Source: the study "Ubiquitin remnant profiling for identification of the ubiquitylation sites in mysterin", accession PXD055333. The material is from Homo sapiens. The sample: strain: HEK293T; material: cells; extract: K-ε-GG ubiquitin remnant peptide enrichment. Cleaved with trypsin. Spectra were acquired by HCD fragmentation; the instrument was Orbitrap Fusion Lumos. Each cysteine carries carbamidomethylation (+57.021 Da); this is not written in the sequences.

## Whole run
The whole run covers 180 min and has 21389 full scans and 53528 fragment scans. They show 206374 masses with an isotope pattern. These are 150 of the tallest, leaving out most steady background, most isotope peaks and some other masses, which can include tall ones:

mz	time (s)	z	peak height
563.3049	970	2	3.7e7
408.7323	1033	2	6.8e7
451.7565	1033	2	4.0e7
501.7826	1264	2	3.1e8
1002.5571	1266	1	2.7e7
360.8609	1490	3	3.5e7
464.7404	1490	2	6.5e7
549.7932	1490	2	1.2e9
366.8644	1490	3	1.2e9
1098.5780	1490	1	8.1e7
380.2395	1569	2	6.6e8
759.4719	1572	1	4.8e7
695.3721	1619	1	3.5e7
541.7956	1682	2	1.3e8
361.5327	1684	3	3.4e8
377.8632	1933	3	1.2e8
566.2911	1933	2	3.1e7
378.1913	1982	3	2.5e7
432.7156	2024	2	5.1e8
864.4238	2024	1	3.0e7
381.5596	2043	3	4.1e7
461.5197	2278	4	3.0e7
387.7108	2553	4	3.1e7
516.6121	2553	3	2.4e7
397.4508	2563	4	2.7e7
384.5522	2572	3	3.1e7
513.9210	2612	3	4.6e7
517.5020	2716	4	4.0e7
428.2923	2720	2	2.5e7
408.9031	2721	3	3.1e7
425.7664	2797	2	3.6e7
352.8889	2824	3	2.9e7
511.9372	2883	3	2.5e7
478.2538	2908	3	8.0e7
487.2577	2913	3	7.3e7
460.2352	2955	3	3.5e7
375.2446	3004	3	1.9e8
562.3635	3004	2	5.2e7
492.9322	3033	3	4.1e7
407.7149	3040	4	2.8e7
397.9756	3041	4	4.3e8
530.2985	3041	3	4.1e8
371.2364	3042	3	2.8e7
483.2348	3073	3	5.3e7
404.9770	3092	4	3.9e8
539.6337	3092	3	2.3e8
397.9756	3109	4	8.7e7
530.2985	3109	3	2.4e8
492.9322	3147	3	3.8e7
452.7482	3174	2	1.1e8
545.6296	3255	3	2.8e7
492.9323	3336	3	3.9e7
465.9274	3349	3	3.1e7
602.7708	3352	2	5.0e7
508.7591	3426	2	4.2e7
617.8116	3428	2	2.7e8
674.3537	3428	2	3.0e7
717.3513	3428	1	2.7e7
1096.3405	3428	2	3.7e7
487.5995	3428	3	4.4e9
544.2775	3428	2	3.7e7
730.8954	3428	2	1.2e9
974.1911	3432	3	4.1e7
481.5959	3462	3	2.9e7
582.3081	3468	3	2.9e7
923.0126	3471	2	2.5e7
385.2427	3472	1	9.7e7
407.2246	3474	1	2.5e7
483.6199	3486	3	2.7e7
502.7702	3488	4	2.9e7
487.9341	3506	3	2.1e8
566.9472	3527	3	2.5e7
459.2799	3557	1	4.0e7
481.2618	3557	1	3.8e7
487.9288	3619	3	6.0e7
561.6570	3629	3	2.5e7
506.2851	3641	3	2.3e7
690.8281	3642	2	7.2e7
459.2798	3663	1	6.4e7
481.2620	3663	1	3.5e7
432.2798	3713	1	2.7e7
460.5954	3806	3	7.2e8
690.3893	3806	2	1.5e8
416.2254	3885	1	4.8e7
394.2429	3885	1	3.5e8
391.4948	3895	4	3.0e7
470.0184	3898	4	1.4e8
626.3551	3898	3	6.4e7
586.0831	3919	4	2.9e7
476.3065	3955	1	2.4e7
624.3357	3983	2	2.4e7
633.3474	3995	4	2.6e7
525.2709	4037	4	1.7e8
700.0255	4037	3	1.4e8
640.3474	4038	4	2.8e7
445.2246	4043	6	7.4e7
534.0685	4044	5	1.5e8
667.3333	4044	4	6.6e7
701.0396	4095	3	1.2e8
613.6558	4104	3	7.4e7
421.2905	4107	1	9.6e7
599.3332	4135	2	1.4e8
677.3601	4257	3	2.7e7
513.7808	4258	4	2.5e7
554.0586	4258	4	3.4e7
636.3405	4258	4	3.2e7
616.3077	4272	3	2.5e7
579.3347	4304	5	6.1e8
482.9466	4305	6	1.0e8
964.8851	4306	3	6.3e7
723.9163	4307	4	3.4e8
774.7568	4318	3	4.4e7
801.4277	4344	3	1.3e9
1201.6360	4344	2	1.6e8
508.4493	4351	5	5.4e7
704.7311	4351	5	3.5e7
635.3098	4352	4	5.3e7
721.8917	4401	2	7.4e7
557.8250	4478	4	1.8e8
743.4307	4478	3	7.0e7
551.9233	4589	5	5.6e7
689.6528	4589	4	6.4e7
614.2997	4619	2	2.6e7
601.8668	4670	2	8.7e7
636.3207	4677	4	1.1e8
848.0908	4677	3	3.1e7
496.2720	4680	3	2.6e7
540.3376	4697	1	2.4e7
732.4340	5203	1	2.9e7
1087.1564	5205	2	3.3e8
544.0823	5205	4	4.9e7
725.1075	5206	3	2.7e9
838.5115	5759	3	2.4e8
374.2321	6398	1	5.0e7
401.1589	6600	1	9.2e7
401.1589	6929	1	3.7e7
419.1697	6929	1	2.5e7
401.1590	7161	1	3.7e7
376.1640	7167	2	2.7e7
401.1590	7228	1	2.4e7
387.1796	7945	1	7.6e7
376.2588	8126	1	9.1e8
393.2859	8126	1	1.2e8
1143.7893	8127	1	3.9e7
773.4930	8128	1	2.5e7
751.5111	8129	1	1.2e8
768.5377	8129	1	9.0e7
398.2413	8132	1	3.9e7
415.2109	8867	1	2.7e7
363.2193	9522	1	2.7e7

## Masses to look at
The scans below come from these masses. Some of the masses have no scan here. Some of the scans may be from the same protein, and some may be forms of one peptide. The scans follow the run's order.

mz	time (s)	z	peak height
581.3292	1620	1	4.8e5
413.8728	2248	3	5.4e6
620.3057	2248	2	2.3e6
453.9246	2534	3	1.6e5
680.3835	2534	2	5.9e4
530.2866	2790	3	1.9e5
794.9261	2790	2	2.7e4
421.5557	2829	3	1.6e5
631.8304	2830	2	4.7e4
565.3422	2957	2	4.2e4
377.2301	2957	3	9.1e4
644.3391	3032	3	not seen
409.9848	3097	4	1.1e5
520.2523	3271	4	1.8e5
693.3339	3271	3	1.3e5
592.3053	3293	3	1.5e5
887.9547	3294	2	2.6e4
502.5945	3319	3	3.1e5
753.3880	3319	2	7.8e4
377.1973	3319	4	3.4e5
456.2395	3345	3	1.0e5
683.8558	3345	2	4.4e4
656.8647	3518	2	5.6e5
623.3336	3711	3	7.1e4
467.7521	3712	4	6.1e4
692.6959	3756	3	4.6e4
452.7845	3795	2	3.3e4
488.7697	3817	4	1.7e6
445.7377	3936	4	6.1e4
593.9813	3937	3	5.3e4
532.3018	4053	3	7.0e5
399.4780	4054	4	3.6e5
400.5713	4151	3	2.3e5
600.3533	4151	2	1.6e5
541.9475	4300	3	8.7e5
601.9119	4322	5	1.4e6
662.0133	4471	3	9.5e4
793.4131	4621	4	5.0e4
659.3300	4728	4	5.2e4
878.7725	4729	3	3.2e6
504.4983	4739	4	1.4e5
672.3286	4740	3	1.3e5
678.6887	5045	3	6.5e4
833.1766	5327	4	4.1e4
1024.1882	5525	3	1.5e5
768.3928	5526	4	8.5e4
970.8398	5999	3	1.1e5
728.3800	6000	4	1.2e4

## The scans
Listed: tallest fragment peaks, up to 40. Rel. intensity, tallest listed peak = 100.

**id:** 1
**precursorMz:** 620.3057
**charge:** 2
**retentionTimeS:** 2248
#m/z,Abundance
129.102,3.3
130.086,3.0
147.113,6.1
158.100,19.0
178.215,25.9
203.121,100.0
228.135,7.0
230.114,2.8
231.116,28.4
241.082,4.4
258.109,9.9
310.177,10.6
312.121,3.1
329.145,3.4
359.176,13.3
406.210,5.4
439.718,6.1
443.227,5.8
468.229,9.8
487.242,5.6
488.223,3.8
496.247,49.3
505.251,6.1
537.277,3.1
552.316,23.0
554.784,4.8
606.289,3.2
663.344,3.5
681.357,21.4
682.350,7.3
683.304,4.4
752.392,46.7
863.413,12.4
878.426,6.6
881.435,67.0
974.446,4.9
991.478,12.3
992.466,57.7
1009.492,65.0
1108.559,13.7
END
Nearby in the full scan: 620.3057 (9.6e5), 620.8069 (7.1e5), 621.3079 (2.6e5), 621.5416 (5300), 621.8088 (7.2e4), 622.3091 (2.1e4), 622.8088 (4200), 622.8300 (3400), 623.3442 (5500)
Peptide call: MVQEAEK[+114.0429]YK
Match confidence: 0.99
Fragment annotation: y1 147.113; y2 310.177; y3 552.316; y4 681.357; y5 752.392; y6 881.435; y7 1009.492; y7++ 505.251; y8 1108.559; y8++ 554.784; b2 231.116; b3 359.176; b4 488.223; y1-H2O 129.102; y1-NH3 130.086; y4-H2O 663.344; y7-H2O 991.478; y7-NH3 992.466; y7-H2O++ 496.247; a2 203.121; VQ internal 228.135; QE-CO internal 230.114; QE internal 258.109; QEA internal 329.145; K[+114.0429]Y internal 406.210; AEK[+114.0429] internal 443.227; AEK[+114.0429]Y internal 606.289

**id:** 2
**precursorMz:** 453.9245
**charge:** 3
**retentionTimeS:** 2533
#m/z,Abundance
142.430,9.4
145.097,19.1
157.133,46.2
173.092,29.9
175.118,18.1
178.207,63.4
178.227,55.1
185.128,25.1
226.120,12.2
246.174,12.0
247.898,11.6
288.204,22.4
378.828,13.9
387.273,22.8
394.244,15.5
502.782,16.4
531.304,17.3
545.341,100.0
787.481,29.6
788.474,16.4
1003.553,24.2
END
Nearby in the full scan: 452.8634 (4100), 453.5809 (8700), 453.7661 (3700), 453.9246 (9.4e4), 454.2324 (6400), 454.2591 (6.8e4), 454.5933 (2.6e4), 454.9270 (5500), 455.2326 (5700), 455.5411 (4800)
Peptide call: LATASEK[+114.0429]GTVIR
Match confidence: 0.99
Fragment annotation: y1 175.118; y2 288.204; y3 387.273; y5 545.341; y6 787.481; y6++ 394.244; y8 1003.553; b2 185.128; a2 157.133; AT-CO internal 145.097; AT internal 173.092

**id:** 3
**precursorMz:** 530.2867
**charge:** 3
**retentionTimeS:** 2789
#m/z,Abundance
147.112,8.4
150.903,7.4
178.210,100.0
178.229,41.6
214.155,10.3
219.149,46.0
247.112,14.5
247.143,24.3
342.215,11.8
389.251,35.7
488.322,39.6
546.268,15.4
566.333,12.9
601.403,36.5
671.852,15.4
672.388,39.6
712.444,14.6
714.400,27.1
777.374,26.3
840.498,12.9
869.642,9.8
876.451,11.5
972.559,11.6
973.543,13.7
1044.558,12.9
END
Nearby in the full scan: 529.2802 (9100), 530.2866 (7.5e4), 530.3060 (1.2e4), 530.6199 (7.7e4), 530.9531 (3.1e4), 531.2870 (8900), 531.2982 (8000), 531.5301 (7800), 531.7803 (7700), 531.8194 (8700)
Peptide call: VFANNADQQLVK[+114.0429]K
Match confidence: 0.98
Fragment annotation: y1 147.112; y2 389.251; y3 488.322; y4 601.403; y7 972.559; y11++ 671.852; b2 247.143; b5 546.268; y5-NH3 712.444; y6-NH3 840.498; a2 219.149; VK[+114.0429] internal 342.215

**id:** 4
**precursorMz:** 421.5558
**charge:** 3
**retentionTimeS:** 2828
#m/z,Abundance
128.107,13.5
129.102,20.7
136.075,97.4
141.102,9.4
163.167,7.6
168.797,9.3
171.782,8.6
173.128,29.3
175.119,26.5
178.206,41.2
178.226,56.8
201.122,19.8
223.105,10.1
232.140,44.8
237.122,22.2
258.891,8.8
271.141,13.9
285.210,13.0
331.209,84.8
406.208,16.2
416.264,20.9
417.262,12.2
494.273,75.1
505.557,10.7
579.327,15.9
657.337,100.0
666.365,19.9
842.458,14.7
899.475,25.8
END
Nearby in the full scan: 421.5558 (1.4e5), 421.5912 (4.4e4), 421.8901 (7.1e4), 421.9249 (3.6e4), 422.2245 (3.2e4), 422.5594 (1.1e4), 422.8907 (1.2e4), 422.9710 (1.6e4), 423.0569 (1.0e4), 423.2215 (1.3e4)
Peptide call: VTYK[+114.0429]YYVGR
Match confidence: 0.99
Fragment annotation: y1 175.119; y2 232.140; y3 331.209; y4 494.273; y5 657.337; y6 899.475; b2 201.122; a2 173.128; YK[+114.0429] internal 406.208; Imm-Y 136.075

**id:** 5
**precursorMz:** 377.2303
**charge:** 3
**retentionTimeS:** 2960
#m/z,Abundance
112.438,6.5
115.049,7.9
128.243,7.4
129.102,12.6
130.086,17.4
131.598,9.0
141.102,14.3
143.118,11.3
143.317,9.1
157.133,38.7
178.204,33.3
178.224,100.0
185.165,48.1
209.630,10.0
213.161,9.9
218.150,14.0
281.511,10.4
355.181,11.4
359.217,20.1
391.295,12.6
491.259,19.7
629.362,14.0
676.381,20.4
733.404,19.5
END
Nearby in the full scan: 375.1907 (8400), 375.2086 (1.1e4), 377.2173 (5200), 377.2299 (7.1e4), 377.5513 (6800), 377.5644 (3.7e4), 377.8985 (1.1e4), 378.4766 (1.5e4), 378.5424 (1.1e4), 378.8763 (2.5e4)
Peptide call: LVAIK[+114.0429]CIAK
Match confidence: 0.90
Fragment annotation: y2 218.150; y4 491.259; y5 733.404; b2 213.161; y1-H2O 129.102; y1-NH3 130.086; a2 185.165

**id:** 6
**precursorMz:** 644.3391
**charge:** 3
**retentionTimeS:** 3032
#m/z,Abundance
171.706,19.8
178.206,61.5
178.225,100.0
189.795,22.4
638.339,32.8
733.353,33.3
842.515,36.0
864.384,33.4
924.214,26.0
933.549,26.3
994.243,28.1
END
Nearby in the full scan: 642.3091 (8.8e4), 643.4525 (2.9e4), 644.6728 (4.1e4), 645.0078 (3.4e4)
Peptide call: RIILEAEK[+114.0429]MDGAASQGK
Match confidence: 0.60
Fragment annotation: y8 733.353; y9 864.384; precursor-H2O+++ 638.339

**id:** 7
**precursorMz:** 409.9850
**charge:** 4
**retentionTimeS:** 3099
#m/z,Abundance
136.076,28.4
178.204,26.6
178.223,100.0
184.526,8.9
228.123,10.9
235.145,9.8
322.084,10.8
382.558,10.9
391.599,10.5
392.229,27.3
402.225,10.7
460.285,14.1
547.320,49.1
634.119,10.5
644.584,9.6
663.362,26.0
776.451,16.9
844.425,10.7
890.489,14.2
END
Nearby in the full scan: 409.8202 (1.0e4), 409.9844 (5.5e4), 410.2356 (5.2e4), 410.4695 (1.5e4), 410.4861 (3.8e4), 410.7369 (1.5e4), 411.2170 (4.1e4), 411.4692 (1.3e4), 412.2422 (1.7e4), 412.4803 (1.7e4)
Peptide call: YVRPFLNSISK[+114.0429]AK
Match confidence: 0.90
Fragment annotation: y3 460.285; y4 547.320; b5 663.362; b6 776.451; b7 890.489; a2 235.145; Imm-Y 136.076

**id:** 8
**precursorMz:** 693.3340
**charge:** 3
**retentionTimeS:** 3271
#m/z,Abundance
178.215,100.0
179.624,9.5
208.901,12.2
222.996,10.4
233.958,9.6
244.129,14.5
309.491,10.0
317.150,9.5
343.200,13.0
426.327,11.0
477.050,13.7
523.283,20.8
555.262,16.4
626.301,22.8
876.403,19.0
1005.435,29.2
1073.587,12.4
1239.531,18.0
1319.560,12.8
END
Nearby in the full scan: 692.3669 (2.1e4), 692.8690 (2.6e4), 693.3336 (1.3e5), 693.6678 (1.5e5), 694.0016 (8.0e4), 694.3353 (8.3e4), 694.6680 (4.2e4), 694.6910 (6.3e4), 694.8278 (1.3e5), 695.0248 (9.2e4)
Peptide call: DKVSSK[+114.0429]NSLESYAFNM[+15.9949]K
Match confidence: 0.90
Fragment annotation: y4 555.262; y5 626.301; y7 876.403; y8 1005.435; b2 244.129; b3 343.200

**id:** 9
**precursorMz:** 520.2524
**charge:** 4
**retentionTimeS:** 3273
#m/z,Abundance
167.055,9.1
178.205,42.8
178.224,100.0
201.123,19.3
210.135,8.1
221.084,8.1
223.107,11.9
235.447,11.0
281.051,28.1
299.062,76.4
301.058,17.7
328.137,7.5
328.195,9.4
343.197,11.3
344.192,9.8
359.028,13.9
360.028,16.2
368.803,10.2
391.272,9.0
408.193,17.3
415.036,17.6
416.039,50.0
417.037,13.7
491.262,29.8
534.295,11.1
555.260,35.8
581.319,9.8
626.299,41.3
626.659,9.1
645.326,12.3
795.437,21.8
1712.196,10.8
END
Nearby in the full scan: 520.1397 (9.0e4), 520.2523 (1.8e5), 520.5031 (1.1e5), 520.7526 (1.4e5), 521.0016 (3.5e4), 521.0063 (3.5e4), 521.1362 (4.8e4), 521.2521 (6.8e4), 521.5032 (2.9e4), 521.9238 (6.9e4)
Same neutral mass as scan 8, at another charge and at about the same time. Shared peaks include scan 8's b3, y4 and y5.
Peptide call: DKVSSK[+114.0429]NSLESYAFNM[+15.9949]K
Match confidence: 0.75
Alternative assignments: DK[+114.0429]VSSKNSLESYAFNM[+15.9949]K, 0.15
The site of the modification is ambiguous.
Fragment annotation, taking the likeliest candidate: y3 408.193; y4 555.260; y5 626.299; b3 343.197; b11++ 645.326; y3-CH4SO 344.192; y4-CH4SO 491.262

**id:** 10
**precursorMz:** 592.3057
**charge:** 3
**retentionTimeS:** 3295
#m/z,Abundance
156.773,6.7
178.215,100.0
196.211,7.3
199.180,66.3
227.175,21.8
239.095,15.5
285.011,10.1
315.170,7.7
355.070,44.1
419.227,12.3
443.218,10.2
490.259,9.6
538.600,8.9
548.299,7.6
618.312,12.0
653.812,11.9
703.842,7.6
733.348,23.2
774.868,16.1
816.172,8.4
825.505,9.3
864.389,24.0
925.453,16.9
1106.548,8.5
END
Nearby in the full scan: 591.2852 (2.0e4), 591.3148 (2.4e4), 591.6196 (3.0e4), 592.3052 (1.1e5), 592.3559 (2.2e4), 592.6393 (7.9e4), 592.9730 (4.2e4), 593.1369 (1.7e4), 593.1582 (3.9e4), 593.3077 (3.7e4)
Peptide call: IILEAEK[+114.0429]MDGAASQGK
Match confidence: 0.90
Fragment annotation: y4 419.227; y5 490.259; y7 618.312; y8 733.348; y9 864.389; y12++ 653.812; y14++ 774.868; b2 227.175; y3-NH3 315.170; a2 199.180

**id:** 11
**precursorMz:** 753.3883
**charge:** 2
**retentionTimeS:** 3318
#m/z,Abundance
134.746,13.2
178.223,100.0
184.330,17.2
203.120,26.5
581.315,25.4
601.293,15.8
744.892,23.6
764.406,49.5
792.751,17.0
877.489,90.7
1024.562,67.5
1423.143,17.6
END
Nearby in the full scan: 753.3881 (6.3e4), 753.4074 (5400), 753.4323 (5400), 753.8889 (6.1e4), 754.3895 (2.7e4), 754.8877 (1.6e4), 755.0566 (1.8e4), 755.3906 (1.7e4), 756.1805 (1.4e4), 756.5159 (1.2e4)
Peptide call: MVNHFIAEFK[+114.0429]R
Match confidence: 0.90
Fragment annotation: y5 764.406; y6 877.489; y7 1024.562; y8++ 581.315; a2 203.120

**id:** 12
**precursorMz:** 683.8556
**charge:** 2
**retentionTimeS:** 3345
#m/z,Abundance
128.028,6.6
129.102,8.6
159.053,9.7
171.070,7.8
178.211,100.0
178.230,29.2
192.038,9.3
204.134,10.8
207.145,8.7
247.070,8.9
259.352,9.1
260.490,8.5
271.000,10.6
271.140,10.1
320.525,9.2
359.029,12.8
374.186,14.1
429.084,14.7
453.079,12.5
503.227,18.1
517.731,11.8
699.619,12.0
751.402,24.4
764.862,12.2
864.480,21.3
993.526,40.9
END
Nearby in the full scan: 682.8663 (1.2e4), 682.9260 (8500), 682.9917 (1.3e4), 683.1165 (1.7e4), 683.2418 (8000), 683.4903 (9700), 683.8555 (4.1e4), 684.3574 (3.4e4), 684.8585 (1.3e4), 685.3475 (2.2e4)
Peptide call: MK[+114.0429]EIAEAYLGK
Match confidence: 0.90
Fragment annotation: y2 204.134; y7 751.402; y8 864.480; y9 993.526; b2 374.186; b3 503.227; y1-H2O 129.102

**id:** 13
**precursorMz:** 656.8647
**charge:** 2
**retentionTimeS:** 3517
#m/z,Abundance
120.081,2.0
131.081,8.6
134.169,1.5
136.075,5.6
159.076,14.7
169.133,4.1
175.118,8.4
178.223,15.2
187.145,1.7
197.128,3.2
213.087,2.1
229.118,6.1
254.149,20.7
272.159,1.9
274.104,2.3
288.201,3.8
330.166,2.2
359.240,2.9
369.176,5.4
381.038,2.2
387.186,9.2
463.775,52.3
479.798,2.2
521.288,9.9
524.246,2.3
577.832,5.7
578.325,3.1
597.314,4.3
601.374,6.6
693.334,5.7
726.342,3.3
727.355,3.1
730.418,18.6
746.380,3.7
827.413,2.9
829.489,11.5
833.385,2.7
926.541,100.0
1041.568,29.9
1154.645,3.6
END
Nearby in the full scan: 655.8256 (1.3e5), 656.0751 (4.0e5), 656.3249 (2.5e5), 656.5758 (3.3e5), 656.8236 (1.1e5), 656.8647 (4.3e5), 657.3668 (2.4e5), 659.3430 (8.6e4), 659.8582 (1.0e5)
Peptide call: GTLDPVEK[+114.0429]ALR
Match confidence: 0.99
Fragment annotation: y1 175.118; y2 288.201; y3 359.240; y4 601.374; y5 730.418; y6 829.489; y7 926.541; y7++ 463.775; y8 1041.568; y8++ 521.288; y9 1154.645; y9++ 577.832; b2 159.076; b3 272.159; b4 387.186; b3-H2O 254.149; b4-H2O 369.176; a2 131.081; PV-CO internal 169.133; PV internal 197.128; DP internal 213.087; LD internal 229.118; TLD internal 330.166

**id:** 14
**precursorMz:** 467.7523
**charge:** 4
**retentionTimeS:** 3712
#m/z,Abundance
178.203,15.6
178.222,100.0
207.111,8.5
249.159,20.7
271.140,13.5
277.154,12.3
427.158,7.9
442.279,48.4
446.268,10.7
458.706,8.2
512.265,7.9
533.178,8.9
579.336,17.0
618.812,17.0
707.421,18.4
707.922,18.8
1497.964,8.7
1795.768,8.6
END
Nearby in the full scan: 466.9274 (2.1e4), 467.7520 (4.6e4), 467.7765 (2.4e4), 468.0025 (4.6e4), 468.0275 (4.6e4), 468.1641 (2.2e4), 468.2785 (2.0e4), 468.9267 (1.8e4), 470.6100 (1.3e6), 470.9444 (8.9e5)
Peptide call: YLIK[+114.0429]ACDTPLHPLGR
Match confidence: 0.90
Fragment annotation: y4 442.279; y5 579.336; y11++ 618.812; b2 277.154; a2 249.159

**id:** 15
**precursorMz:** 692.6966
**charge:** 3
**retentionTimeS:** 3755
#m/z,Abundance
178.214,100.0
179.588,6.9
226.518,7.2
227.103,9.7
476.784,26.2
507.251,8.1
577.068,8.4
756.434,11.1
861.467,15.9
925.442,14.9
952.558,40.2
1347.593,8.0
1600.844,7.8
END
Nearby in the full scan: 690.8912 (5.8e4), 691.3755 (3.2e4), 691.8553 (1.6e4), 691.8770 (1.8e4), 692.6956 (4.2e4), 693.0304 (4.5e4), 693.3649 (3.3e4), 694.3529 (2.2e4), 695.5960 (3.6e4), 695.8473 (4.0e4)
Peptide call: GAPEPGTQDASIPVEK[+114.0429]LPR
Match confidence: 0.60
Fragment annotation: y5 756.434; y7 952.558; y7++ 476.784; y15++ 861.467

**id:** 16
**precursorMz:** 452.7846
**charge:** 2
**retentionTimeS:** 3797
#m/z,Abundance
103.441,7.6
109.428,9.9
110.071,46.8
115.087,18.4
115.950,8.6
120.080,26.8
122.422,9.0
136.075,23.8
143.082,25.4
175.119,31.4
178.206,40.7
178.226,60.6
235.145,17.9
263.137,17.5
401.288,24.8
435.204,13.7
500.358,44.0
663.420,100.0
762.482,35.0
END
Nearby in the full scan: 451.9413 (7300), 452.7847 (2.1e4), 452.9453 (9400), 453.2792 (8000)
Peptide call: AAVYVLIR
Match confidence: 0.99
Fragment annotation: y1 175.119; y3 401.288; y4 500.358; y5 663.420; y6 762.482; b2 143.082; a2 115.087; VY-CO internal 235.145; VY internal 263.137; Imm-Y 136.075

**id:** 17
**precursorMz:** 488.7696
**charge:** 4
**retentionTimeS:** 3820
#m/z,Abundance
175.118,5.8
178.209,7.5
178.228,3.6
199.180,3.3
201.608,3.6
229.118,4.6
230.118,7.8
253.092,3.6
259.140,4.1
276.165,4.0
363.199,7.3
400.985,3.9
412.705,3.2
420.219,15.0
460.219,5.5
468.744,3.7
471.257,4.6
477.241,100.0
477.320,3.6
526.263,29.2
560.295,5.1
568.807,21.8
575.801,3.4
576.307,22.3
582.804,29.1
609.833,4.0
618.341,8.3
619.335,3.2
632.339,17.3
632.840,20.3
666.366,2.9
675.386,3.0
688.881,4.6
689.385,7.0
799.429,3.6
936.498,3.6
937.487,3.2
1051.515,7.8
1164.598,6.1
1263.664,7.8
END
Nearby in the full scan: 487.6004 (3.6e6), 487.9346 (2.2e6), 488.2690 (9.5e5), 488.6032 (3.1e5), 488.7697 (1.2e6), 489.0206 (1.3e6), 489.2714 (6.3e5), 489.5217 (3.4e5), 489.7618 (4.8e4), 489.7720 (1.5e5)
Peptide call: LDK[+114.0429]SQIHDIVLVGGSTR
Match confidence: 0.99
Fragment annotation: y1 175.118; y2 276.165; y3 363.199; y4 420.219; y5 477.241; y6 576.307; y7 689.385; b2 229.118; b3 471.257; b6 799.429; b7 936.498; b7++ 468.744; b8 1051.515; b8++ 526.263; b9 1164.598; b9++ 582.804; b10 1263.664; b10++ 632.339; b11++ 688.881; y2-NH3 259.140; y4-H2O++ 201.608; y5-NH3 460.219; y5-H2O++ 230.118; y11-NH3++ 568.807; HD internal 253.092; b10++ iso1 632.840

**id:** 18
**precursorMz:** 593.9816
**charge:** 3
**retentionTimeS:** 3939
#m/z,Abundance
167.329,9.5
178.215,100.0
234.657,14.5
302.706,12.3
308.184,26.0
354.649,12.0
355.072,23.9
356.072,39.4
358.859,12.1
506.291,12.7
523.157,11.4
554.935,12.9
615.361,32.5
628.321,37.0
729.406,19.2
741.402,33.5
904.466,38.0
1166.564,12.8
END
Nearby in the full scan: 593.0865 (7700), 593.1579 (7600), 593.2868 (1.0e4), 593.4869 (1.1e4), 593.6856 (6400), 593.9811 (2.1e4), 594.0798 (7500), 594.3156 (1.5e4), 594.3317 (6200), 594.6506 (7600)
Peptide call: RLWGDIYFNPK[+114.0429]TR
Match confidence: 0.90
Fragment annotation: y4 615.361; y4++ 308.184; y5 729.406; b5 628.321; b6 741.402; b7 904.466

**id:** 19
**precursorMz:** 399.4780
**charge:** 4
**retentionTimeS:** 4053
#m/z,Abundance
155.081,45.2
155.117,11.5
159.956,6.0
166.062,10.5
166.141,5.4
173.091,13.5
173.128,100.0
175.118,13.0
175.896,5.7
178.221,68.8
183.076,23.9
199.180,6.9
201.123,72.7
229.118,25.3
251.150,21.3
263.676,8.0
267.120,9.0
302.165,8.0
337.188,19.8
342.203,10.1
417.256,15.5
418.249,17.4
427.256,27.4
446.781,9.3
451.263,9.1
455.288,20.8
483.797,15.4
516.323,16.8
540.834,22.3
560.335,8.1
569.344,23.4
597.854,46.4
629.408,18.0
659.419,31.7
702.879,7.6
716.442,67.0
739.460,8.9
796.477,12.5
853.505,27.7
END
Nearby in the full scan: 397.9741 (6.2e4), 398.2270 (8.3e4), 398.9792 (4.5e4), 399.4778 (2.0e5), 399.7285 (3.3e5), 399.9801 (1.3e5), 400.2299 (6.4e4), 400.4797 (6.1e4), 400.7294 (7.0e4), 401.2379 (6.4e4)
Peptide call: EASIDILHSIVK[+114.0429]R
Match confidence: 0.99
Fragment annotation: y1 175.118; y2 417.256; y3 516.323; y4 629.408; y5 716.442; y6 853.505; y6++ 427.256; y7++ 483.797; y9++ 597.854; y6-H2O++ 418.249; b2-H2O 183.076; a2 173.091; IDI internal 342.203; IDIL internal 455.288

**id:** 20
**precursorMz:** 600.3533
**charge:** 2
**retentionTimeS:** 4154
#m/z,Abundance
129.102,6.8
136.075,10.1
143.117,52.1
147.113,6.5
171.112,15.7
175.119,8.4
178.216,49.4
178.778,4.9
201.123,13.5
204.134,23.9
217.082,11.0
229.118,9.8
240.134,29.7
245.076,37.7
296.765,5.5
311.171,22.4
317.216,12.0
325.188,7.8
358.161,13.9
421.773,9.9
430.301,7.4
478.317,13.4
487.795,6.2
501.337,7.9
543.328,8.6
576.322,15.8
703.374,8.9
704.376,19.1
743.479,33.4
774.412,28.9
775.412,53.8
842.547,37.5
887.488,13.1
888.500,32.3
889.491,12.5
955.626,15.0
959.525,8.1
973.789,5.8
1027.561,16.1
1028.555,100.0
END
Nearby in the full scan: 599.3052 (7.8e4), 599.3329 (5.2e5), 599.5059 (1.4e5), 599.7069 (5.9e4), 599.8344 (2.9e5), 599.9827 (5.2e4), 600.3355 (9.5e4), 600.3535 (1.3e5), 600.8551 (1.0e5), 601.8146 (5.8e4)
Peptide call: DEIVK[+114.0429]ALLGK
Match confidence: 0.99
Fragment annotation: y1 147.113; y2 204.134; y3 317.216; y4 430.301; y5 501.337; y6 743.479; y7 842.547; y7++ 421.773; y8 955.626; y8++ 478.317; b2 245.076; b3 358.161; y1-H2O 129.102; a2 217.082

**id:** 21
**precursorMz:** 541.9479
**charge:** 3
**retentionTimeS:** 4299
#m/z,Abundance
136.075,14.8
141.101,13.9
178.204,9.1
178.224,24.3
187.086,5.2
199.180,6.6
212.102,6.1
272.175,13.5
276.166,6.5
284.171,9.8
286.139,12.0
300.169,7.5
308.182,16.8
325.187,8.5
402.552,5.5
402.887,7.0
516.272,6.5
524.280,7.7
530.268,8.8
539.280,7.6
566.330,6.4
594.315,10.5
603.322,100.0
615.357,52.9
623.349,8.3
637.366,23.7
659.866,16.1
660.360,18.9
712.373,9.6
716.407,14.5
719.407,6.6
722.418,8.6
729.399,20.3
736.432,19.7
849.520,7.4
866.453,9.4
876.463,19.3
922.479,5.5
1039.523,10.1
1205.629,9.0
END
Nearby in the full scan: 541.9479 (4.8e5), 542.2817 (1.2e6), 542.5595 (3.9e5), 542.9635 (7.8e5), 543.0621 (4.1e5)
Relative to scan 18, this peptide measures about 156.10 Da lighter. Shared peaks include scan 18's y4, y4++ and y5.
Peptide call: LWGDIYFNPK[+114.0429]TR
Match confidence: 0.99
Fragment annotation: y2 276.166; y4 615.357; y4++ 308.182; y5 729.399; y6 876.463; y7 1039.523; b2 300.169; y5-NH3 712.373; a2 272.175; GDI internal 286.139; Imm-Y 136.075

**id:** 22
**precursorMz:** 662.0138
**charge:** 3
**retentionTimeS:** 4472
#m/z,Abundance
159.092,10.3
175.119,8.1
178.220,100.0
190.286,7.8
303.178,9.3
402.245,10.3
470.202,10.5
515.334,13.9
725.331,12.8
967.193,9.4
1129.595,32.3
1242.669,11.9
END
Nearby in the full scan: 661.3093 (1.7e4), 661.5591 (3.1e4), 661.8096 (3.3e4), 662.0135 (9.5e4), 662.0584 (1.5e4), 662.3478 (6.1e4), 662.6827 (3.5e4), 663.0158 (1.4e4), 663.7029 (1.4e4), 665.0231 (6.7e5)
Peptide call: QDVVNWLNEEK[+114.0429]IVQR
Match confidence: 0.90
Fragment annotation: y1 175.119; y2 303.178; y3 402.245; y4 515.334; y8 1129.595; y9 1242.669; b6-NH3 725.331; Imm-W 159.092

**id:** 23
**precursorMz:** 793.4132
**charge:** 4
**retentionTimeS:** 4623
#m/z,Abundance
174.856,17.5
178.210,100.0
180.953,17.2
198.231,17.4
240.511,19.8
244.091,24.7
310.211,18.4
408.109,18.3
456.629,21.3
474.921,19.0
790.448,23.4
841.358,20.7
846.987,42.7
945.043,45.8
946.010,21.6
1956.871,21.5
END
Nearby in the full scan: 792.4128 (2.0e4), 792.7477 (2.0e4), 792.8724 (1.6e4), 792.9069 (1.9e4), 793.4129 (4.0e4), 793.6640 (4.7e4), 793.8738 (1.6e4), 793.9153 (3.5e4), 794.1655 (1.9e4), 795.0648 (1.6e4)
Peptide call: ESGYAGK[+114.0429]ISQM[+15.9949]PVILTPLHFDRDPLQK
Match confidence: 0.60
Fragment annotation: y13++ 790.448; y14++ 846.987; y16++ 945.043; PVI internal 310.211

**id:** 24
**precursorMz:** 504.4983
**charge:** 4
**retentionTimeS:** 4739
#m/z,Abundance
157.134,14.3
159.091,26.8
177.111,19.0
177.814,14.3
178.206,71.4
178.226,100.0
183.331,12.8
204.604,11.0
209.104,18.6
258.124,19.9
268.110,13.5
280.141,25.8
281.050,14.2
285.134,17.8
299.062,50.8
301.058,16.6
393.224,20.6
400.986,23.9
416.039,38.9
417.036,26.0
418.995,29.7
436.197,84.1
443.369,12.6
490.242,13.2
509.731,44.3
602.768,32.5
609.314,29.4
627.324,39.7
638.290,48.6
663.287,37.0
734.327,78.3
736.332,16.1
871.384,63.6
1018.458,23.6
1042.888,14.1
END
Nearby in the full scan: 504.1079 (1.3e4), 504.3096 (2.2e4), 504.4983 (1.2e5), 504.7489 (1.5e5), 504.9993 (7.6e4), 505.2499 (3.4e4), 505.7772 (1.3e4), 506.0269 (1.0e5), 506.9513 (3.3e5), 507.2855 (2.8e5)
Peptide call: AHALFSLAWFHAACQER
Match confidence: 0.99
Fragment annotation: y5 663.287; y6 734.327; y7 871.384; y7++ 436.197; y8 1018.458; y8++ 509.731; y9++ 602.768; y10++ 638.290; b2 209.104; b3 280.141; b4 393.224; b6 627.324; b6-H2O 609.314; AW internal 258.124; FH internal 285.134; Imm-W 159.091

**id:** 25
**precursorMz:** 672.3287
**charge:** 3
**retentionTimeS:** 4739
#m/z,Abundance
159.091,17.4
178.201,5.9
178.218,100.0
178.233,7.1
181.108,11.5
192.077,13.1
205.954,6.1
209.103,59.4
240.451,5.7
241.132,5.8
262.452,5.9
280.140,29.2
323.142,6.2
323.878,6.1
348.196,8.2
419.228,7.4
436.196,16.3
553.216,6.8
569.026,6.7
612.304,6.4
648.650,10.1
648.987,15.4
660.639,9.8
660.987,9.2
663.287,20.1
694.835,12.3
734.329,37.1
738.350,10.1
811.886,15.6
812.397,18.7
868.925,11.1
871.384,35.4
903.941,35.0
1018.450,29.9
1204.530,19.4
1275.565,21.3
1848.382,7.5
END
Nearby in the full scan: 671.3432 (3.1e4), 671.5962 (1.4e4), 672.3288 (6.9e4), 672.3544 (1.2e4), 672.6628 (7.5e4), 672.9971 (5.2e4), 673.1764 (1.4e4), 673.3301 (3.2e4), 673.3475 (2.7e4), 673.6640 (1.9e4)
The same neutral mass as scan 24, at another charge and at about the same time. Shared peaks include scan 24's b2, b3, y5, y6, y7, y7++ and y8.
Peptide call: AHALFSLAWFHAACQER
Match confidence: 0.99
Fragment annotation: y5 663.287; y6 734.329; y7 871.384; y7++ 436.196; y8 1018.450; y9 1204.530; y10 1275.565; y11++ 694.835; y12++ 738.350; y13++ 811.886; y15++ 903.941; y16+++ 648.650; b2 209.103; b3 280.140; y5-H2O++ 323.142; a2 181.108; ALFS internal 419.228; Imm-W 159.091; y16+++ iso1 648.987

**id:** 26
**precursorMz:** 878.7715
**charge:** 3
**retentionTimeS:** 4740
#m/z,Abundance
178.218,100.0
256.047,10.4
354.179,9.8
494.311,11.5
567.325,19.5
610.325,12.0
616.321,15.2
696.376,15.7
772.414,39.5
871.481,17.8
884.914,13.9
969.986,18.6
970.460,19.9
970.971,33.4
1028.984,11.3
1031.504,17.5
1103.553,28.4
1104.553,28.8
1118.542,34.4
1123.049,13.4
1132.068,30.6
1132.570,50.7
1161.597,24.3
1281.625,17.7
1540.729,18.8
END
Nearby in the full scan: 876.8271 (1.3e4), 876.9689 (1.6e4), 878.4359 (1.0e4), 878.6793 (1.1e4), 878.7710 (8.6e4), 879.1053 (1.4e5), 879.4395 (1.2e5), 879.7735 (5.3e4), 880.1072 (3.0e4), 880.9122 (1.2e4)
Peptide call: [+42.0106]-SK[+114.0429]GPAVGIDLGTTYSCVGVFQHGK
Match confidence: 0.90
Fragment annotation: y5 616.321; y7 772.414; y8 871.481; y9 1031.504; y10 1118.542; y11 1281.625; y14 1540.729; y16++ 884.914; y18++ 969.986; y21++ 1103.553; y22++ 1132.068; b6 696.376; y22-H2O++ 1123.049; b2-H2O 354.179; y22++ iso1 1132.570

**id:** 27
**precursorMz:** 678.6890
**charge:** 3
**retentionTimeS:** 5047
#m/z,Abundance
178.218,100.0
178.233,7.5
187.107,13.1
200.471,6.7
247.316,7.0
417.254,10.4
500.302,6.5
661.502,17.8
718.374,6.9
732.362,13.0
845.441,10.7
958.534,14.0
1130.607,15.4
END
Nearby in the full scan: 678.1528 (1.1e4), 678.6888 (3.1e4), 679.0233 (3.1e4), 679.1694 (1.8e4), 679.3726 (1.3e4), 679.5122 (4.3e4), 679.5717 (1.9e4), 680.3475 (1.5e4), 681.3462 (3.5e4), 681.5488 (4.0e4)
Peptide call: DVLGTGAFSEVILAEDK[+114.0429]R
Match confidence: 0.60
Fragment annotation: y2 417.254; y5 732.362; y6 845.441; y7 958.534; a2 187.107

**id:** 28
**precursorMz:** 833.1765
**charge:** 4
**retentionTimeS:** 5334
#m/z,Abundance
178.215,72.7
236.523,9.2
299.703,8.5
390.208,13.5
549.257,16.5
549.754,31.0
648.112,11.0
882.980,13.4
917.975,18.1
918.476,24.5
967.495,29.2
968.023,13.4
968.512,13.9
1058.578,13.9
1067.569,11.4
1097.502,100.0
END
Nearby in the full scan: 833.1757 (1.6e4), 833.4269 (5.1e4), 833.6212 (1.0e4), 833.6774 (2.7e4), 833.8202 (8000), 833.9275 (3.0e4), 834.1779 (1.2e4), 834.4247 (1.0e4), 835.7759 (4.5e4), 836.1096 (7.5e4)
Peptide call: MK[+114.0429]EIAEAYLGKTVTNAVVTVPAYFNDSQR
Match confidence: 0.30
Alternative assignments: MKEIAEAYLGK[+114.0429]TVTNAVVTVPAYFNDSQR, 0.25
The site of the modification is ambiguous.
Fragment annotation, taking the likeliest candidate: y3 390.208; y9 1097.502; y9++ 549.257; b16++ 917.975; b17++ 967.495; b19++ 1067.569; b19-H2O++ 1058.578; b16++ iso1 918.476

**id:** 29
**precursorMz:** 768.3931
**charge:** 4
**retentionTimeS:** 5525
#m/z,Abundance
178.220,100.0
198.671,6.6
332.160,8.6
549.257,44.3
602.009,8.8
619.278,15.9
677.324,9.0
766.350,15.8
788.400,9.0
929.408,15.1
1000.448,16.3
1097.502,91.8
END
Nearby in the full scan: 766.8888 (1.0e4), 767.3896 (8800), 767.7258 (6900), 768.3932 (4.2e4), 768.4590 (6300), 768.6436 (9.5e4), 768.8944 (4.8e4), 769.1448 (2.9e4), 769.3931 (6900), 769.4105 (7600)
Peptide call: EIAEAYLGK[+114.0429]TVTNAVVTVPAYFNDSQR
Match confidence: 0.90
Fragment annotation: y5 619.278; y6 766.350; y7 929.408; y8 1000.448; y9 1097.502; y9++ 549.257; b6 677.324; b14++ 788.400; PAY internal 332.160

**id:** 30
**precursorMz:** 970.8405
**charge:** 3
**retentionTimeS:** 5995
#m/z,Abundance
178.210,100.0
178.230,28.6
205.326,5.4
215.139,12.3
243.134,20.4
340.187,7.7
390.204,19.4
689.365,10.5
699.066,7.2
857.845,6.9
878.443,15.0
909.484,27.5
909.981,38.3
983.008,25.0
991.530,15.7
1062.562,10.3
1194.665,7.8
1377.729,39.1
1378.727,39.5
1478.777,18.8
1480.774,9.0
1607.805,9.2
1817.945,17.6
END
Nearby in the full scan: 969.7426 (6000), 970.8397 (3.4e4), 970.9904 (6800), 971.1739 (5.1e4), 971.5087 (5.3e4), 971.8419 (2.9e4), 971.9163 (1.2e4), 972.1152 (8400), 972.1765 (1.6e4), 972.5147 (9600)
Peptide call: ELFVQSEIFPLETPAFAIK[+114.0429]EQGFR
Match confidence: 0.90
Fragment annotation: y6 878.443; y7 991.530; y8 1062.562; y11 1377.729; y11++ 689.365; y12 1478.777; y13 1607.805; y15 1817.945; y15++ 909.484; y16++ 983.008; b2 243.134; b3 390.204; a2 215.139; PLE internal 340.187; y15++ iso1 909.981; y11 iso1 1378.727

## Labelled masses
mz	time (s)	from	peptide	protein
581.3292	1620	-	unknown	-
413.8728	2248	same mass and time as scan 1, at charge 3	MVQEAEK[+114.0429]YK	HSPA8 (or a close relative)
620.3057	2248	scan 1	MVQEAEK[+114.0429]YK	HSPA8 (or a close relative)
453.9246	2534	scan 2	LATASEK[+114.0429]GTVIR	WIPI2
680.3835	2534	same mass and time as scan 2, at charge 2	LATASEK[+114.0429]GTVIR	WIPI2
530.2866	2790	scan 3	VFANNADQQLVK[+114.0429]K	PCID2
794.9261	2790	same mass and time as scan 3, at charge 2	VFANNADQQLVK[+114.0429]K	PCID2
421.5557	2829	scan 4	VTYK[+114.0429]YYVGR	PCID2
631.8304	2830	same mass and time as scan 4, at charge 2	VTYK[+114.0429]YYVGR	PCID2
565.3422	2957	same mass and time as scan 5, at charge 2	LVAIK[+114.0429]CIAK	CAMK1
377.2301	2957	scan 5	LVAIK[+114.0429]CIAK	CAMK1
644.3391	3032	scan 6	RIILEAEK[+114.0429]MDGAASQGK (uncertain)	RHEB, if the peptide is right
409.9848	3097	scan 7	YVRPFLNSISK[+114.0429]AK	PSMD11
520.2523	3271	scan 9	DKVSSK[+114.0429]NSLESYAFNM[+15.9949]K (site uncertain)	HSPA8
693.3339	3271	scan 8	DKVSSK[+114.0429]NSLESYAFNM[+15.9949]K	HSPA8
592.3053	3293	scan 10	IILEAEK[+114.0429]MDGAASQGK	RHEB
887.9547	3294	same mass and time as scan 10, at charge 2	IILEAEK[+114.0429]MDGAASQGK	RHEB
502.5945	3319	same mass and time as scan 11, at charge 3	MVNHFIAEFK[+114.0429]R	HSPA8
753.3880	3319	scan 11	MVNHFIAEFK[+114.0429]R	HSPA8
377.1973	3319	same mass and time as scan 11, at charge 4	MVNHFIAEFK[+114.0429]R	HSPA8
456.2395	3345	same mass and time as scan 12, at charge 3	MK[+114.0429]EIAEAYLGK	HSPA8
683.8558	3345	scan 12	MK[+114.0429]EIAEAYLGK	HSPA8
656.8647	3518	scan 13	GTLDPVEK[+114.0429]ALR	HSPA8
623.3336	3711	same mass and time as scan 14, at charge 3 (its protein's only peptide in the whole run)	YLIK[+114.0429]ACDTPLHPLGR	ALS2 (rests on one peptide)
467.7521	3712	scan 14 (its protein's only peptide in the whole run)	YLIK[+114.0429]ACDTPLHPLGR	ALS2 (rests on one peptide)
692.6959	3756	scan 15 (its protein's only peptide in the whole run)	GAPEPGTQDASIPVEK[+114.0429]LPR (uncertain)	SIRT5, if the peptide is right (rests on one peptide)
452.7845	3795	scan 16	AAVYVLIR	THUMPD3
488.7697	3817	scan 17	LDK[+114.0429]SQIHDIVLVGGSTR	HSPA8
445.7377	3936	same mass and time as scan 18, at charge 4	RLWGDIYFNPK[+114.0429]TR	EFTUD2
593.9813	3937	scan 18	RLWGDIYFNPK[+114.0429]TR	EFTUD2
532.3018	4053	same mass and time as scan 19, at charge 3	EASIDILHSIVK[+114.0429]R	PSMD11
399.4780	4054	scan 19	EASIDILHSIVK[+114.0429]R	PSMD11
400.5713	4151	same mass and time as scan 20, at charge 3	DEIVK[+114.0429]ALLGK	PSMD10
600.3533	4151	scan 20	DEIVK[+114.0429]ALLGK	PSMD10
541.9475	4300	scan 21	LWGDIYFNPK[+114.0429]TR	EFTUD2
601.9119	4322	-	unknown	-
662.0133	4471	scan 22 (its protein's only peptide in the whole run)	QDVVNWLNEEK[+114.0429]IVQR	PPP6R1 (rests on one peptide)
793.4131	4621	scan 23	ESGYAGK[+114.0429]ISQM[+15.9949]PVILTPLHFDRDPLQK (uncertain)	GMPS, if the peptide is right
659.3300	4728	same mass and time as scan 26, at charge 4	[+42.0106]-SK[+114.0429]GPAVGIDLGTTYSCVGVFQHGK	HSPA8
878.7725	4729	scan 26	[+42.0106]-SK[+114.0429]GPAVGIDLGTTYSCVGVFQHGK	HSPA8
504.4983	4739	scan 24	AHALFSLAWFHAACQER	DYNC2H1
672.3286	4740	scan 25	AHALFSLAWFHAACQER	DYNC2H1
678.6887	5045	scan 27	DVLGTGAFSEVILAEDK[+114.0429]R (uncertain)	CAMK1, if the peptide is right
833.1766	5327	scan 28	MK[+114.0429]EIAEAYLGKTVTNAVVTVPAYFNDSQR (only a guess)	HSPA8, if the peptide is right
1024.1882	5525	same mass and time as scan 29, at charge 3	EIAEAYLGK[+114.0429]TVTNAVVTVPAYFNDSQR	HSPA8
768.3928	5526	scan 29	EIAEAYLGK[+114.0429]TVTNAVVTVPAYFNDSQR	HSPA8
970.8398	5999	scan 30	ELFVQSEIFPLETPAFAIK[+114.0429]EQGFR	GMPS
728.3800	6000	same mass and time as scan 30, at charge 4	ELFVQSEIFPLETPAFAIK[+114.0429]EQGFR	GMPS

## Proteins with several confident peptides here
- Scans 1, 8, 9, 11, 12, 13, 17, 26 and 29: 8 peptides of Heat shock cognate 71 kDa protein (HSPA8, P11142). These scans cover residues 2-25, 127-155, 237-247, 312-322, 326-342, 518-526 and 534-550 of its 646 residues. 1 of the peptides could also come from a close relative. Scan 28 may belong here too.
- Scans 3 and 4: 2 peptides of PCI domain-containing protein 2 (PCID2, Q5JVF3). These scans cover residues 117-129 and 210-218 of its 399 residues.
- Scans 7 and 19: 2 peptides of 26S proteasome non-ATPase regulatory subunit 11 (PSMD11, O00231). These scans cover residues 21-33 and 72-84 of its 422 residues.
- Scans 18 and 21: 2 peptides of 116 kDa U5 small nuclear ribonucleoprotein component (EFTUD2, Q15029). These scans cover residues 342-354 of its 972 residues.